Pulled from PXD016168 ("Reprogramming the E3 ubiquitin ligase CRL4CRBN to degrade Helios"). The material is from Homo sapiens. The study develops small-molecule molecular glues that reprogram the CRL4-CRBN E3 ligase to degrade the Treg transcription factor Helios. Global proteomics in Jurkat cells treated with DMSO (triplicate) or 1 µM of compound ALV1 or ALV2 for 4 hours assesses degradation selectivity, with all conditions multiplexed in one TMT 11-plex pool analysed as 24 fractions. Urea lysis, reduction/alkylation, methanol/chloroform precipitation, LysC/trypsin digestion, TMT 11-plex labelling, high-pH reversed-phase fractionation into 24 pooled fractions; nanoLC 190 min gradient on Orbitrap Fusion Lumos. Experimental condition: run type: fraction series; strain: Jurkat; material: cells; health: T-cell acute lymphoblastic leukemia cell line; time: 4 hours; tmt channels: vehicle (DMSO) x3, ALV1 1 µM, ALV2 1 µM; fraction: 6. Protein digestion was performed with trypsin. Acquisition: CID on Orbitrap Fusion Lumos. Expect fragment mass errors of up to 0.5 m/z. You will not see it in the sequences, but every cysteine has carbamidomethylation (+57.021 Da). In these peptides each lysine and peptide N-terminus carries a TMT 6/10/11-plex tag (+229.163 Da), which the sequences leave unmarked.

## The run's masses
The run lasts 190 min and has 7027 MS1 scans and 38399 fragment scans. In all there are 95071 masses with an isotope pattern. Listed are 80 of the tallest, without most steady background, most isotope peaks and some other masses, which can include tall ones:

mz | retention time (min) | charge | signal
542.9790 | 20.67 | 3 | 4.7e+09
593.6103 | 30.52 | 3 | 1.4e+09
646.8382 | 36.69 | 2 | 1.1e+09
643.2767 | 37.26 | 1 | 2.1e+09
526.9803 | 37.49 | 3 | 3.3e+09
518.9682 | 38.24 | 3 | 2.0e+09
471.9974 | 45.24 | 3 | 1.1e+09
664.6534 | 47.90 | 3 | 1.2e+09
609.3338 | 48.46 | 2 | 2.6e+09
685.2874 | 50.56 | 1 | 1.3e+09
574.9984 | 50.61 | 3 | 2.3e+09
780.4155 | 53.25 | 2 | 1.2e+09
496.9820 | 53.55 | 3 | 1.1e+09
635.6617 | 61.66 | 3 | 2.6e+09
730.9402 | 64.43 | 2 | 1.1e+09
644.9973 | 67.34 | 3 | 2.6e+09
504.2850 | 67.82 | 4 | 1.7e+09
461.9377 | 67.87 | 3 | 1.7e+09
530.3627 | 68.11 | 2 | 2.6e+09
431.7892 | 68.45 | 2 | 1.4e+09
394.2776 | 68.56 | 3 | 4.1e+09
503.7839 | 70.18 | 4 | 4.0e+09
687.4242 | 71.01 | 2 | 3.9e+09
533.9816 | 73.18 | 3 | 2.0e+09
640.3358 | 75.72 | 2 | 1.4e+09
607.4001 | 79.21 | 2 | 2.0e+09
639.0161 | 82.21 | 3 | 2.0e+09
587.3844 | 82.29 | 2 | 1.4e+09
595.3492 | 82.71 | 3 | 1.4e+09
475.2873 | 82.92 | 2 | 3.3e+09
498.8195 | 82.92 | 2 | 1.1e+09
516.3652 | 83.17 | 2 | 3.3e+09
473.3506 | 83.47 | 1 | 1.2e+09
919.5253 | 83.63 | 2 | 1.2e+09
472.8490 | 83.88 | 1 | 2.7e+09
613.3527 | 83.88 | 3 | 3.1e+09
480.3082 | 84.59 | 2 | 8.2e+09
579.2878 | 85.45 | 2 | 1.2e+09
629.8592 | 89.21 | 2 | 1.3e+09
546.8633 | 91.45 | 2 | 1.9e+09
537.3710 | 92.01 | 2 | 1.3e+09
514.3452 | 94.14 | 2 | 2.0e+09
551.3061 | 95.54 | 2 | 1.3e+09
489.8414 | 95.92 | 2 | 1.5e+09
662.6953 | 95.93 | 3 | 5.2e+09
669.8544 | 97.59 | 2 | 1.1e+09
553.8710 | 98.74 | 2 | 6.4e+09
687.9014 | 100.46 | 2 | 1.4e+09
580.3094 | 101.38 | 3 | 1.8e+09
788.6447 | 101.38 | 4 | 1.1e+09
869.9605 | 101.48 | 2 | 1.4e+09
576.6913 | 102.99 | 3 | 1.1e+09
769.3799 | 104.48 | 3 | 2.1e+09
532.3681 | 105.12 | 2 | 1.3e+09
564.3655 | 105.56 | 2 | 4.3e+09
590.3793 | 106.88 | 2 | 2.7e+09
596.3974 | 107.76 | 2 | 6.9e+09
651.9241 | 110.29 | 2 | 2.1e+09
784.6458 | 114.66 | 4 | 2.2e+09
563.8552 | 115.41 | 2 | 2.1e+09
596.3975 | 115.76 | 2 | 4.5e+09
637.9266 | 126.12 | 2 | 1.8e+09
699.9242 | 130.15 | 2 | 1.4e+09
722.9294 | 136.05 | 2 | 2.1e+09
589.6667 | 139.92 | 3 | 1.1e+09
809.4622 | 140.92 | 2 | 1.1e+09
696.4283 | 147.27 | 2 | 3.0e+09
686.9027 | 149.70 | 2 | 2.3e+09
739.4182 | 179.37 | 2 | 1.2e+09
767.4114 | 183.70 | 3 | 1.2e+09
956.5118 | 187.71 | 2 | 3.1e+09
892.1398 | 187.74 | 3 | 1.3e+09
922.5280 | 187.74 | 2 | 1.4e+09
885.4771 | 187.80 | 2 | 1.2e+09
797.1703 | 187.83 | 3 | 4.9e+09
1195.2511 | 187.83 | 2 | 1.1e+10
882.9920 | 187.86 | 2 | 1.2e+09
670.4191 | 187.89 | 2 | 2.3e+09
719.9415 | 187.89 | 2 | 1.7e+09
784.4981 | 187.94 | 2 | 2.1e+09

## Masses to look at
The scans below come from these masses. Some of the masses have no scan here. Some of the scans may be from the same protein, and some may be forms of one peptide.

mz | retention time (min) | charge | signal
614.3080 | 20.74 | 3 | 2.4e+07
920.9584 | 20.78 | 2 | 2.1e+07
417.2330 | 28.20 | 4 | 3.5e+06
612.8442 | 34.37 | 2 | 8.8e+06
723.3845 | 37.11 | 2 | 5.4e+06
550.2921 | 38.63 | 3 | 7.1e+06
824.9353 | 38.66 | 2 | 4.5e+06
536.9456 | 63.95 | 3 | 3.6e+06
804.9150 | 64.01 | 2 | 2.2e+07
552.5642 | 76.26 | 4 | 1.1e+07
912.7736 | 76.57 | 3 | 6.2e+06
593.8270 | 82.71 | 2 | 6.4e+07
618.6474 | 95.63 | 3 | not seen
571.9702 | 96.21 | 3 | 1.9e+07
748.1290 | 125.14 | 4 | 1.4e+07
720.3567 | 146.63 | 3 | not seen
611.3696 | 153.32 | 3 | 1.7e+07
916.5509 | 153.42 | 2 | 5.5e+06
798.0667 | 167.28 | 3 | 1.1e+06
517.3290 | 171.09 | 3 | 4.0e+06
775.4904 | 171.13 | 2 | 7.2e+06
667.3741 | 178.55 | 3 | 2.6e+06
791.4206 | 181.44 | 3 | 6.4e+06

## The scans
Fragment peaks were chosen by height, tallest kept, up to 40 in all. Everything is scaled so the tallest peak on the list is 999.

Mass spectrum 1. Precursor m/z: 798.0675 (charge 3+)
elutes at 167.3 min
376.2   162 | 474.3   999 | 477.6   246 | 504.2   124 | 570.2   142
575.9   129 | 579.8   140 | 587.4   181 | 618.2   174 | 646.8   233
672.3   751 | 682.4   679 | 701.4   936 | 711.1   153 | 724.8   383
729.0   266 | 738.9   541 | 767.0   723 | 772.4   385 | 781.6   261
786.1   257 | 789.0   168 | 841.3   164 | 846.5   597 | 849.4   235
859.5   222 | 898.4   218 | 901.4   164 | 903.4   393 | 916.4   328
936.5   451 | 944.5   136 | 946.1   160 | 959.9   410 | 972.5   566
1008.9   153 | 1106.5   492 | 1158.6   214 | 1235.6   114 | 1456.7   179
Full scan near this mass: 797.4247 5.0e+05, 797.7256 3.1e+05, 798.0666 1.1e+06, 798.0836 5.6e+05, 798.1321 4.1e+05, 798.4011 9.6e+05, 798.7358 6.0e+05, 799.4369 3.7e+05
Top candidate: NPEMVTAWQGLSDM(+15.99)LPTTR (prob. 0.99)
Source protein: Regulatory-associated protein of mTOR (RPTOR, Q8N122)
Fragment ions: y4 474.3; b4 701.4; b10++ 672.3; y15++ 846.5; b7 972.5; y10 1106.5; y8 936.5; b15++ 959.9; b14++ 903.4; b12++ 772.4; b11++ 729.0; y7 849.4; b8 1158.6; y5 587.4; b11 1456.7; y11++ 618.2; b6 901.4; b16++ 1008.9; y12++ 711.1; b8++ 579.8; a7 944.5

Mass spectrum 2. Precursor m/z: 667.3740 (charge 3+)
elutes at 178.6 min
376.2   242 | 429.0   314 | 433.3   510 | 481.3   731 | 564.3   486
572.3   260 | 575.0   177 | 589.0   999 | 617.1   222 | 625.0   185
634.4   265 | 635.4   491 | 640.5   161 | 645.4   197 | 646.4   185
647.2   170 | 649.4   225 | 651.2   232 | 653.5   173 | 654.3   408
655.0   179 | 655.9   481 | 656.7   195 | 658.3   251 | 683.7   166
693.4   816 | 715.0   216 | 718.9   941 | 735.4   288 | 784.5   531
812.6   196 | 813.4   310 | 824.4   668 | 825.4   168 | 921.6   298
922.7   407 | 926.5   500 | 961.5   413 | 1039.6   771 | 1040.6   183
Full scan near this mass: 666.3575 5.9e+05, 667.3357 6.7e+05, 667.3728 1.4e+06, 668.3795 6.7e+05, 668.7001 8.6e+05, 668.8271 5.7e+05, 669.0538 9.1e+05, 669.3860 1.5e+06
Top candidate: NIDQLLIHMEMGK (prob. 0.99)
Source protein: Zinc finger FYVE domain-containing protein 16 (ZFYVE16, Q7Z3T8)
Fragment ions: b8++ 589.0; b10++ 718.9; y4 693.4; b7 1039.6; y6++ 481.3; y5 824.4; b11++ 784.5; y2 433.3; b6 926.5; y3 564.3; y6 961.5; b9++ 654.3; b5 813.4; b3 572.3; y1 376.2; y9++ 651.2; y10++ 715.0; b9-H2O++ 645.4; b7 isotope 1040.6; y5 isotope 825.4

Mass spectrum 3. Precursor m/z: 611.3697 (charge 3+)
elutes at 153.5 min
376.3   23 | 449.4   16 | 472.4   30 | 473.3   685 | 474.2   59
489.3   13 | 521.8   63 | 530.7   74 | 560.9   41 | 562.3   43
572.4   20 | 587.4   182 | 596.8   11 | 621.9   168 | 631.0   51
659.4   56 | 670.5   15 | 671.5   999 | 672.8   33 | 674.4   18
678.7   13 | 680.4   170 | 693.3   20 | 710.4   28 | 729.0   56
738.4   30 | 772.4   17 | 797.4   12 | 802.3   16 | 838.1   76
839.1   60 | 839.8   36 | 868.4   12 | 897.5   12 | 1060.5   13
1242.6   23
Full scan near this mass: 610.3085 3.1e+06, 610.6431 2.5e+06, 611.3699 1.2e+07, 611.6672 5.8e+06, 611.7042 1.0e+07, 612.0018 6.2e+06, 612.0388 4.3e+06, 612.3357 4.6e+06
Top candidate: EPLINTYISVPK (prob. 0.99)
Source protein: Trafficking protein particle complex subunit 5 (TRAPPC5, Q8IUR0)
Fragment ions: b10-H2O++ 671.5; y2 473.3; b8++ 587.4; b9-H2O++ 621.9; b7++ 530.7; b7-H2O++ 521.8; y2 isotope 474.2; y4 659.4; b9++ 631.0; b9-H2O 1242.6; y1 376.3; b7 1060.5

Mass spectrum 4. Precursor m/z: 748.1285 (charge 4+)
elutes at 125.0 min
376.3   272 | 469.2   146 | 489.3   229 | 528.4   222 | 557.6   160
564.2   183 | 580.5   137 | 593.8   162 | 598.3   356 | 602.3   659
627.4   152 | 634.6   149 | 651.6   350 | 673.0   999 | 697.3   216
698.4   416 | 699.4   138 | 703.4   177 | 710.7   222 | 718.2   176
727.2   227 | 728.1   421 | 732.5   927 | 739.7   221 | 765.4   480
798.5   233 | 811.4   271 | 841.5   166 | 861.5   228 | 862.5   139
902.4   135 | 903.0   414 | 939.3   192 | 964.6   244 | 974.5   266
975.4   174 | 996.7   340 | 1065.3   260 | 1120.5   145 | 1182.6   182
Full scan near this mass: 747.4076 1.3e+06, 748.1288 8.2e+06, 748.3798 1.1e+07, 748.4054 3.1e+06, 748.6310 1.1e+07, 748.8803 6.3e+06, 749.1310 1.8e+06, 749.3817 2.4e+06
Top candidate: no reliable match

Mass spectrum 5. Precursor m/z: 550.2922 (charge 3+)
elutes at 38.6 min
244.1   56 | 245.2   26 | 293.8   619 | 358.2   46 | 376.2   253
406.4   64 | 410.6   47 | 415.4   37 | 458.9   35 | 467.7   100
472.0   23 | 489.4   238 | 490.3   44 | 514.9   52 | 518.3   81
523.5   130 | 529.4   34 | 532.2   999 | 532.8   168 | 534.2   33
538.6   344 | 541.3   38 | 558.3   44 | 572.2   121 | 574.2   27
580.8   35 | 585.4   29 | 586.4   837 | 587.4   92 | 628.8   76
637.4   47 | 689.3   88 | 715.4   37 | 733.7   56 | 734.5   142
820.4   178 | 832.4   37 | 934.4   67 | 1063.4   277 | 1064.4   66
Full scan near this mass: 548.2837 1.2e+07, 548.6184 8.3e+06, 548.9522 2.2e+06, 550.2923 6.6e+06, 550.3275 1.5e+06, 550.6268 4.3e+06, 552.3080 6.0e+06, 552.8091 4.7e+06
Top candidate: SQEDMNEPLK (prob. 0.99)
Source protein: Isoform 3 of CLIP-associating protein 2 (CLASP2, O75122-3) (or a close relative)
Fragment ions: b7++ 532.2; y3 586.4; y3++ 293.8; y7++ 538.6; b7 1063.4; y1 376.2; y2 489.4; b5 820.4; b8-H2O++ or b8-NH3++ 572.2; b6++ 467.7; y3 isotope 587.4; b4 689.3; b6 934.4; b7 isotope 1064.4; y5-H2O++ 406.4; b5++ 410.6; b9++ 637.4; y2 isotope 490.3; y4 715.4; y5++ 415.4; b8++ 580.8; b6-H2O++ 458.9; y7-H2O++ 529.4; b3 574.2

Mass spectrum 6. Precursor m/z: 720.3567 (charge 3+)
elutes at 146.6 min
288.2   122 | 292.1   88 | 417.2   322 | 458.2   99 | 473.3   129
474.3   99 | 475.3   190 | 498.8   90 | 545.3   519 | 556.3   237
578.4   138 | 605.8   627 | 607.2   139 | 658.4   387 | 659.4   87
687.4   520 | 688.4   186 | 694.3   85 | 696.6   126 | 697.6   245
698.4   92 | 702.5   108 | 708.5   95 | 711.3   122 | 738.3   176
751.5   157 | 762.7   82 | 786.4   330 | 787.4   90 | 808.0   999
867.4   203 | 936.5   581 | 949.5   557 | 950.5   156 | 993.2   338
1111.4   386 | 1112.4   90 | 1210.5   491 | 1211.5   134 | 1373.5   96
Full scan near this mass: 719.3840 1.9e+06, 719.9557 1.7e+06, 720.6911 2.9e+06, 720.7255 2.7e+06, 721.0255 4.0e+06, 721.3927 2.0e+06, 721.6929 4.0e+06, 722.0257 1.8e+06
Top candidate: DVYMEEDVYQLQELR (prob. 0.99)
Source protein: Microtubule cross-linking factor 2 (MTCL2, O94964)
Fragment ions: b11++ 808.0; b8++ 605.8; b13++ 936.5; y7 949.5; b9++ 687.4; y4 545.3; b8 1210.5; y5 658.4; b7 1111.4; b14++ 993.2; y6 786.4; y3 417.2; b7++ 556.3; b5 867.4; y7++ 475.3; b4 738.3; b10++ 751.5; y7 isotope 950.5; b3 607.2; b8 isotope 1211.5; y2 288.2; y11++ 711.3; y11-H2O++ 702.5; b9 1373.5; b7 isotope 1112.4; b6++ 498.8; y6 isotope 787.4; y5 isotope 659.4

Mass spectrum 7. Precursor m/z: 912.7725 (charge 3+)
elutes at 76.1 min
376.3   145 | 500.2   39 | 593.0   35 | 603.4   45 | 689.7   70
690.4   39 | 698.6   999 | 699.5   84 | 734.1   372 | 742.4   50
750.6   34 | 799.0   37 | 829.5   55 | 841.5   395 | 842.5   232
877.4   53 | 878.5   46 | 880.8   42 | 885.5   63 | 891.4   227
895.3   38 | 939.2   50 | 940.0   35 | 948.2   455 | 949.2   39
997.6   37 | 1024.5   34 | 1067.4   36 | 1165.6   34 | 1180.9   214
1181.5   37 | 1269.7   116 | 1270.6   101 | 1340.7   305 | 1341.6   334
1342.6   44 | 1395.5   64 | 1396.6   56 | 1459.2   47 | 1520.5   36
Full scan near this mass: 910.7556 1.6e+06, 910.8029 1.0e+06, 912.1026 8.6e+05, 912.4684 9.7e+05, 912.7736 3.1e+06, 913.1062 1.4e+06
Top candidate: QPTWVPDSEAPNCM(+15.99)NCQVK via the M+1 peak (prob. 0.90); else QPTWVPDSEAPN(+0.98)CM(+15.99)NCQVK (prob. 0.05)
The 1 Da shift has two readings: isotope or deamidation.
Source protein: Zinc finger FYVE domain-containing protein 16 (ZFYVE16, Q7Z3T8)
Fragment ions, assuming the first: y9++ 698.6; y14++ 948.2; b5 841.5; y10++ 734.1; b10 1340.7; b5 isotope 842.5; y1 376.3; b9 1269.7; b9 isotope 1270.6; y9 1395.5; y9 isotope 1396.6; y5 877.4; b4 742.4; y3 603.4; y15++ 997.6; y7++ 593.0; y6 1024.5

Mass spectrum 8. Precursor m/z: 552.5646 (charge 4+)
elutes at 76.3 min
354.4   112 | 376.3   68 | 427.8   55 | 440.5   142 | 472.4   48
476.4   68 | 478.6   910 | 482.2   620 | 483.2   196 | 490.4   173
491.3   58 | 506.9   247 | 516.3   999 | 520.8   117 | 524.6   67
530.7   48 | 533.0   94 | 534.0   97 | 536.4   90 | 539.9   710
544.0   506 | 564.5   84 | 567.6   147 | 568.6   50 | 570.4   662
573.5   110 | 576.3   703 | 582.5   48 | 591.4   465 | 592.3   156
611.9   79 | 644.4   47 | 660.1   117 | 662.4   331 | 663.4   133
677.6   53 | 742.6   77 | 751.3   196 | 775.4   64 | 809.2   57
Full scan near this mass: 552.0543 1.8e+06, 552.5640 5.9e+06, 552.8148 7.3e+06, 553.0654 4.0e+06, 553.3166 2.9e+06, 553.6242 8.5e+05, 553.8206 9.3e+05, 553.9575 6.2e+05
Top candidate: DHPQFLTLHNLATNK (prob. 0.99)
Source protein: FAST kinase domain-containing protein 1, mitochondrial (FASTKD1, Q53R41)
Fragment ions: b11+++ 516.3; b10+++ 478.6; b12+++ 539.9; y13+++ 576.3; y8++ 570.4; b2 482.2; y12+++ 544.0; y3 591.4; y4 662.4; b2 isotope 483.2; y11++ 751.3; y2 490.4; y3 isotope 592.3; b9+++ 440.5; y4 isotope 663.4; b9++ 660.1; b4++ 354.4; b13+++ or y3-H2O 573.5; y1 376.3; y5 775.4; y2 isotope 491.3; b12++ 809.2; b5++ 427.8; y10++ 677.6; y4-H2O 644.4

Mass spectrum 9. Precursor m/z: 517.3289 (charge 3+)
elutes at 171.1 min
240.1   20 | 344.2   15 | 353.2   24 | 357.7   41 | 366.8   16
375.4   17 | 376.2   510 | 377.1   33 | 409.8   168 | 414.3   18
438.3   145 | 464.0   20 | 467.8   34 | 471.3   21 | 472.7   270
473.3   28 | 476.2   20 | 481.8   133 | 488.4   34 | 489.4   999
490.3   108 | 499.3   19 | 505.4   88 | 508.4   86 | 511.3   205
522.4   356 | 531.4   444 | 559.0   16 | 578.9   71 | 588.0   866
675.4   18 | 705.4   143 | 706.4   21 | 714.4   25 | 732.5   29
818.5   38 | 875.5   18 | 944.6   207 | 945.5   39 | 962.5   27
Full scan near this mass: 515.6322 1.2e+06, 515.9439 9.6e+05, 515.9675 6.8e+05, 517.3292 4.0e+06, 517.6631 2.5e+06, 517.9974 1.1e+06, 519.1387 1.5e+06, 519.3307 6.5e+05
Top candidate: VFTQLGSVLK (prob. 0.99)
Source protein: Protein arginine methyltransferase NDUFAF7, mitochondrial (NDUFAF7, Q7L592)
Fragment ions: y2 489.4; b9++ 588.0; y1 376.2; b8++ 531.4; b8-H2O++ 522.4; b7-H2O++ 472.7; b7-H2O 944.6; p-H2O+++ 511.3; b5++ 409.8; b6++ 438.3; b4 705.4; b7++ 481.8; y2 isotope 490.3; b9-H2O++ 578.9; b5 818.5; y1 isotope 377.1; y5 732.5; b7 962.5; y5-H2O 714.4; y2-H2O 471.3; b4 isotope 706.4; b2 476.2; b6 875.5; y4 675.4

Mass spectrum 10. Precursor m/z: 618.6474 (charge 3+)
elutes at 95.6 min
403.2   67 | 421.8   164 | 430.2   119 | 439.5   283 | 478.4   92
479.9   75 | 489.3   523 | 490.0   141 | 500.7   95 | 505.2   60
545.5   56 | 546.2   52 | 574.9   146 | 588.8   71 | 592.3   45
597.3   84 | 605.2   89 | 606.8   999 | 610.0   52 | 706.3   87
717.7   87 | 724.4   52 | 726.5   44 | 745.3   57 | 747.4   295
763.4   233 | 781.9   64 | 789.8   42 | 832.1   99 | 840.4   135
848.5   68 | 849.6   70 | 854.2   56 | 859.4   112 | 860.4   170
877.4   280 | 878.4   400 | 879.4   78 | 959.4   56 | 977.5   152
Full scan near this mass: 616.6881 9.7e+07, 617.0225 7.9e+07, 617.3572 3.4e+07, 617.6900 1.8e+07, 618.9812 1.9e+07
Top candidate: QFIEMVNGTDSEVR (prob. 0.99)
Source protein: Ran-binding protein 9 (RANBP9, Q96S59)
Fragment ions: b5 878.4; b4 747.4; y8 877.4; y7 763.4; b5-H2O or y8-NH3 860.4; b6 977.5; b8++ 574.9; b13++ 840.4; y8-H2O++ 430.2; y8-H2O 859.4; y5 605.2; y6 706.3; b5 isotope 879.4; y3 403.2; b12-H2O++ 781.9; b2 505.2; y7-H2O 745.3; b11++ 726.5

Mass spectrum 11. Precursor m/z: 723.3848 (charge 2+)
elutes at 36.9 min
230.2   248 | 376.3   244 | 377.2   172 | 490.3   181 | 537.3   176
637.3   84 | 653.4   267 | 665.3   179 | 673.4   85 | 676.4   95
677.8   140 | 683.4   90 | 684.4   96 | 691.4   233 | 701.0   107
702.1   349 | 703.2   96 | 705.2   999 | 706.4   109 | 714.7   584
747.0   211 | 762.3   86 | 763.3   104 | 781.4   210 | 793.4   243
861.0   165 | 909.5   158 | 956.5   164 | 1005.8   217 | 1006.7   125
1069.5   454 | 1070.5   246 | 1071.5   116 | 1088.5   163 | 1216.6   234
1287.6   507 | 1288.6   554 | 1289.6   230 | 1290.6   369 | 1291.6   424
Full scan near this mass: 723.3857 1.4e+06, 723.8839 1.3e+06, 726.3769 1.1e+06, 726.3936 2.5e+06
Top candidate: FCQQYNK (prob. 0.99)
Source protein: FAST kinase domain-containing protein 1, mitochondrial (FASTKD1, Q53R41)
Fragment ions: p-H2O++ 714.7; y6 1069.5; y3 653.4; y1 376.3; b4 793.4; y4 781.4; y2 490.3; b3 665.3; b2 537.3; b1 377.2; b5 956.5; y5 909.5; a3 637.3

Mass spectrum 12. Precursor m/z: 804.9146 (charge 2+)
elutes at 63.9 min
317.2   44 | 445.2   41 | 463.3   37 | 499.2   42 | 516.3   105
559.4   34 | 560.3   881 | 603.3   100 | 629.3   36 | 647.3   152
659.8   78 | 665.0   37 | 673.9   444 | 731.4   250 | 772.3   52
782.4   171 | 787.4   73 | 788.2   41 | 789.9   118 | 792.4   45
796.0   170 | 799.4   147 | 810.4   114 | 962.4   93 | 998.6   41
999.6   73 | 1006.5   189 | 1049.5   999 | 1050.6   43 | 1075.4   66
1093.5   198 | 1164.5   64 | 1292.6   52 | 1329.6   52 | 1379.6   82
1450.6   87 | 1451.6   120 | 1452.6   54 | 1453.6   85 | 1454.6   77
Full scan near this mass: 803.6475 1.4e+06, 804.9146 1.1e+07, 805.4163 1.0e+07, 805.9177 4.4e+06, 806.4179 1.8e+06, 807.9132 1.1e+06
Top candidate: SQDSYPVSPRPF (prob. 0.99)
Source protein: Ran-binding protein 9 (RANBP9, Q96S59)
Fragment ions: y9 1049.5; b3 560.3; b10++ 673.9; b8 1093.5; b7 1006.5; a5 or y7-NH3 782.4; p-H2O++ 796.0; b4 647.3; y7 799.4; b5 810.4; y4 516.3; y5 603.3; y8 962.4; b8-H2O 1075.4; y10 1164.5; b10-NH3 1329.6; y11 1292.6; b5-H2O 792.4; b1 317.2; y9 isotope 1050.6; y4-NH3 499.2; b2 445.2; b4-H2O 629.3

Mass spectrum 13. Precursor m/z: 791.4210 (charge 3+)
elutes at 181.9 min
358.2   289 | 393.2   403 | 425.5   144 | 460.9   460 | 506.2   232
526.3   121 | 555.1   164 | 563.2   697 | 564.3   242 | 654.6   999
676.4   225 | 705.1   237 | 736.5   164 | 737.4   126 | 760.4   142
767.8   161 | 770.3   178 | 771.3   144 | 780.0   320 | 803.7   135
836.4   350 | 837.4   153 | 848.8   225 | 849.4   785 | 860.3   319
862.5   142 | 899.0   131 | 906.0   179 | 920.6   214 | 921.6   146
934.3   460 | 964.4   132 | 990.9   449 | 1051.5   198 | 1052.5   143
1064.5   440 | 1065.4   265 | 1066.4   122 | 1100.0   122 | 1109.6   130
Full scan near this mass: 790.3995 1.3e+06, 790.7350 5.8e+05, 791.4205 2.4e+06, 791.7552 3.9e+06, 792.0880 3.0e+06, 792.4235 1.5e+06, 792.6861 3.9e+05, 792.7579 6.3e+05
Top candidate: QPPLALAMGQATQCLGLM(+15.99)AR (prob. 0.99)
Source protein: Ran-binding protein 9 (RANBP9, Q96S59)
Fragment ions: b11++ 654.6; y5 563.2; b7++ 460.9; b16++ 934.3; b17++ 990.9; b18++ 1064.5; y3 393.2; y7 836.4; b1 358.2; y9 1065.4; y5 isotope 564.3; b12++ 705.1; y4 506.2; y6 676.4; b14++ 848.8; b7 920.6; b8 1051.5; b15++ 906.0; b5 736.5; y7 isotope 837.4; b7 isotope 921.6; b8 isotope 1052.5; y8 964.4; y9 isotope 1066.4; b19++ 1100.0

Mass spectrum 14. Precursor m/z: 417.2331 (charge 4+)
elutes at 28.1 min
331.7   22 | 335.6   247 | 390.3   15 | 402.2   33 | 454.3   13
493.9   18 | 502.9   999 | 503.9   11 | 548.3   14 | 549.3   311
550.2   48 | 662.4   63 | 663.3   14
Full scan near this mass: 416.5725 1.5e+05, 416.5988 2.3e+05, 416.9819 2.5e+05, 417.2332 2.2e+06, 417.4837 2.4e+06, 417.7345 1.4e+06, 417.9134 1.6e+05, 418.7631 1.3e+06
Top candidate: GDFLPQHEHK (prob. 0.99)
Source protein: Zinc finger FYVE domain-containing protein 16 (ZFYVE16, Q7Z3T8)
Fragment ions: y6++ 502.9; b3 549.3; y6+++ 335.6; b4 662.4; b3 isotope 550.2; b2 402.2; b4++ 331.7; b4 isotope 663.3

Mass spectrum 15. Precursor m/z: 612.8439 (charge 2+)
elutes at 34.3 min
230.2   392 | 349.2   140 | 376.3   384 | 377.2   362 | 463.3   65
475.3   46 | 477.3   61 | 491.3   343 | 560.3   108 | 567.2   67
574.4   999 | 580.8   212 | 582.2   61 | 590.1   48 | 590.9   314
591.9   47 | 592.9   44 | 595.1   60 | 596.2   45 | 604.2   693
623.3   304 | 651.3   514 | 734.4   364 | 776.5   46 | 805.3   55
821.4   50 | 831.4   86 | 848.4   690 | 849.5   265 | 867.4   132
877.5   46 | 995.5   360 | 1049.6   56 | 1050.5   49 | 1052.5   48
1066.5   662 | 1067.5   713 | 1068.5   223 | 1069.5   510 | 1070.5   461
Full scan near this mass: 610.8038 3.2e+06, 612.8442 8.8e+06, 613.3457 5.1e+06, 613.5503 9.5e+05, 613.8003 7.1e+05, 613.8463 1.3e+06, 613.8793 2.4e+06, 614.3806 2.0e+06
Top candidate: unknown

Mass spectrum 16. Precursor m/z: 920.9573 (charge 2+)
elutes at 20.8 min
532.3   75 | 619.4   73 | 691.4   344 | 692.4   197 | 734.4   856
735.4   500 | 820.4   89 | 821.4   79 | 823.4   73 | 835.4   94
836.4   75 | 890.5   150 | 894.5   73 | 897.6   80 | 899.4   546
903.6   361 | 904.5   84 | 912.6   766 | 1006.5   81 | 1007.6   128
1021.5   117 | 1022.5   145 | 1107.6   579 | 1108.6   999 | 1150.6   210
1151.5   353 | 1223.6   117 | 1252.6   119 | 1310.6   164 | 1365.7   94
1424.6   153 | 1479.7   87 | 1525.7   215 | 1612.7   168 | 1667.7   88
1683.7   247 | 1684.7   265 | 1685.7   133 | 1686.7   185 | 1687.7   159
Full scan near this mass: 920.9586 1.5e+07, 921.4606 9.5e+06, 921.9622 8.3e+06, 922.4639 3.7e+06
Top candidate: STNSDTSVETLNSTR (prob. 0.90)
Source protein: Rho GTPase-activating protein 15 (ARHGAP15, Q53QZ3)
Fragment ions: b5 734.4; y10 1107.6; b5 isotope 735.4; y6 691.4; b9 1150.6; y6 isotope 692.4; b8 1021.5; a10 1223.6; b6 835.4; y7 820.4; y9 1006.5; b3 532.3; b4 619.4; a7 894.5

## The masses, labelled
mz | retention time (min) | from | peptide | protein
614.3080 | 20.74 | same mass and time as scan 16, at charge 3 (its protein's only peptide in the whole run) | STNSDTSVETLNSTR | ARHGAP15 (rests on one peptide)
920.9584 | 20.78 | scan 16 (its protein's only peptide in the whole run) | STNSDTSVETLNSTR | ARHGAP15 (rests on one peptide)
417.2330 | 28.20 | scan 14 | GDFLPQHEHK | ZFYVE16
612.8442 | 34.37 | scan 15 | unassigned | -
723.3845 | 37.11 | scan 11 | FCQQYNK | FASTKD1
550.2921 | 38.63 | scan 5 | SQEDMNEPLK | CLASP2 (or a close relative)
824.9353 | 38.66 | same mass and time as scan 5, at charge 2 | SQEDMNEPLK | CLASP2 (or a close relative)
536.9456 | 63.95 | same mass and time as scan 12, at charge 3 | SQDSYPVSPRPF | RANBP9
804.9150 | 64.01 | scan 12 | SQDSYPVSPRPF | RANBP9
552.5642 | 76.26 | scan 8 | DHPQFLTLHNLATNK | FASTKD1
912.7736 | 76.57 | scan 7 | QPTWVPDSEAPNCM(+15.99)NCQVK via the M+1 peak | ZFYVE16
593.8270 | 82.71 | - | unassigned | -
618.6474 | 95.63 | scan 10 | QFIEMVNGTDSEVR | RANBP9
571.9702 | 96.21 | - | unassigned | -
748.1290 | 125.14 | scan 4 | unassigned | -
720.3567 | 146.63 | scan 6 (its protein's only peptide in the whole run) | DVYMEEDVYQLQELR | MTCL2 (rests on one peptide)
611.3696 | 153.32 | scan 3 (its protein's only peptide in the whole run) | EPLINTYISVPK | TRAPPC5 (rests on one peptide)
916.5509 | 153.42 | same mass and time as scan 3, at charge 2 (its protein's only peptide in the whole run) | EPLINTYISVPK | TRAPPC5 (rests on one peptide)
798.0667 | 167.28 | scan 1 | NPEMVTAWQGLSDM(+15.99)LPTTR | RPTOR
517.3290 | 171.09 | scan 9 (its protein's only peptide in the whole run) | VFTQLGSVLK | NDUFAF7 (rests on one peptide)
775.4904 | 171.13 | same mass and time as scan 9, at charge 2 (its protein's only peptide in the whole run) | VFTQLGSVLK | NDUFAF7 (rests on one peptide)
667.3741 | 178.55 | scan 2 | NIDQLLIHMEMGK | ZFYVE16
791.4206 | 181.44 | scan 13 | QPPLALAMGQATQCLGLM(+15.99)AR | RANBP9

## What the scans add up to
- Scans 2, 7 and 14: 3 peptides of Zinc finger FYVE domain-containing protein 16 (ZFYVE16, Q7Z3T8). These scans cover residues 395-404, 741-759 and 1241-1253 of its 1539 residues.
- Scans 8 and 11: 2 peptides of FAST kinase domain-containing protein 1, mitochondrial (FASTKD1, Q53R41). These scans cover residues 94-108 and 685-691 of its 847 residues.
- Scans 10, 12 and 13: 3 peptides of Ran-binding protein 9 (RANBP9, Q96S59). These scans cover residues 448-461, 470-481 and 694-713 of its 729 residues.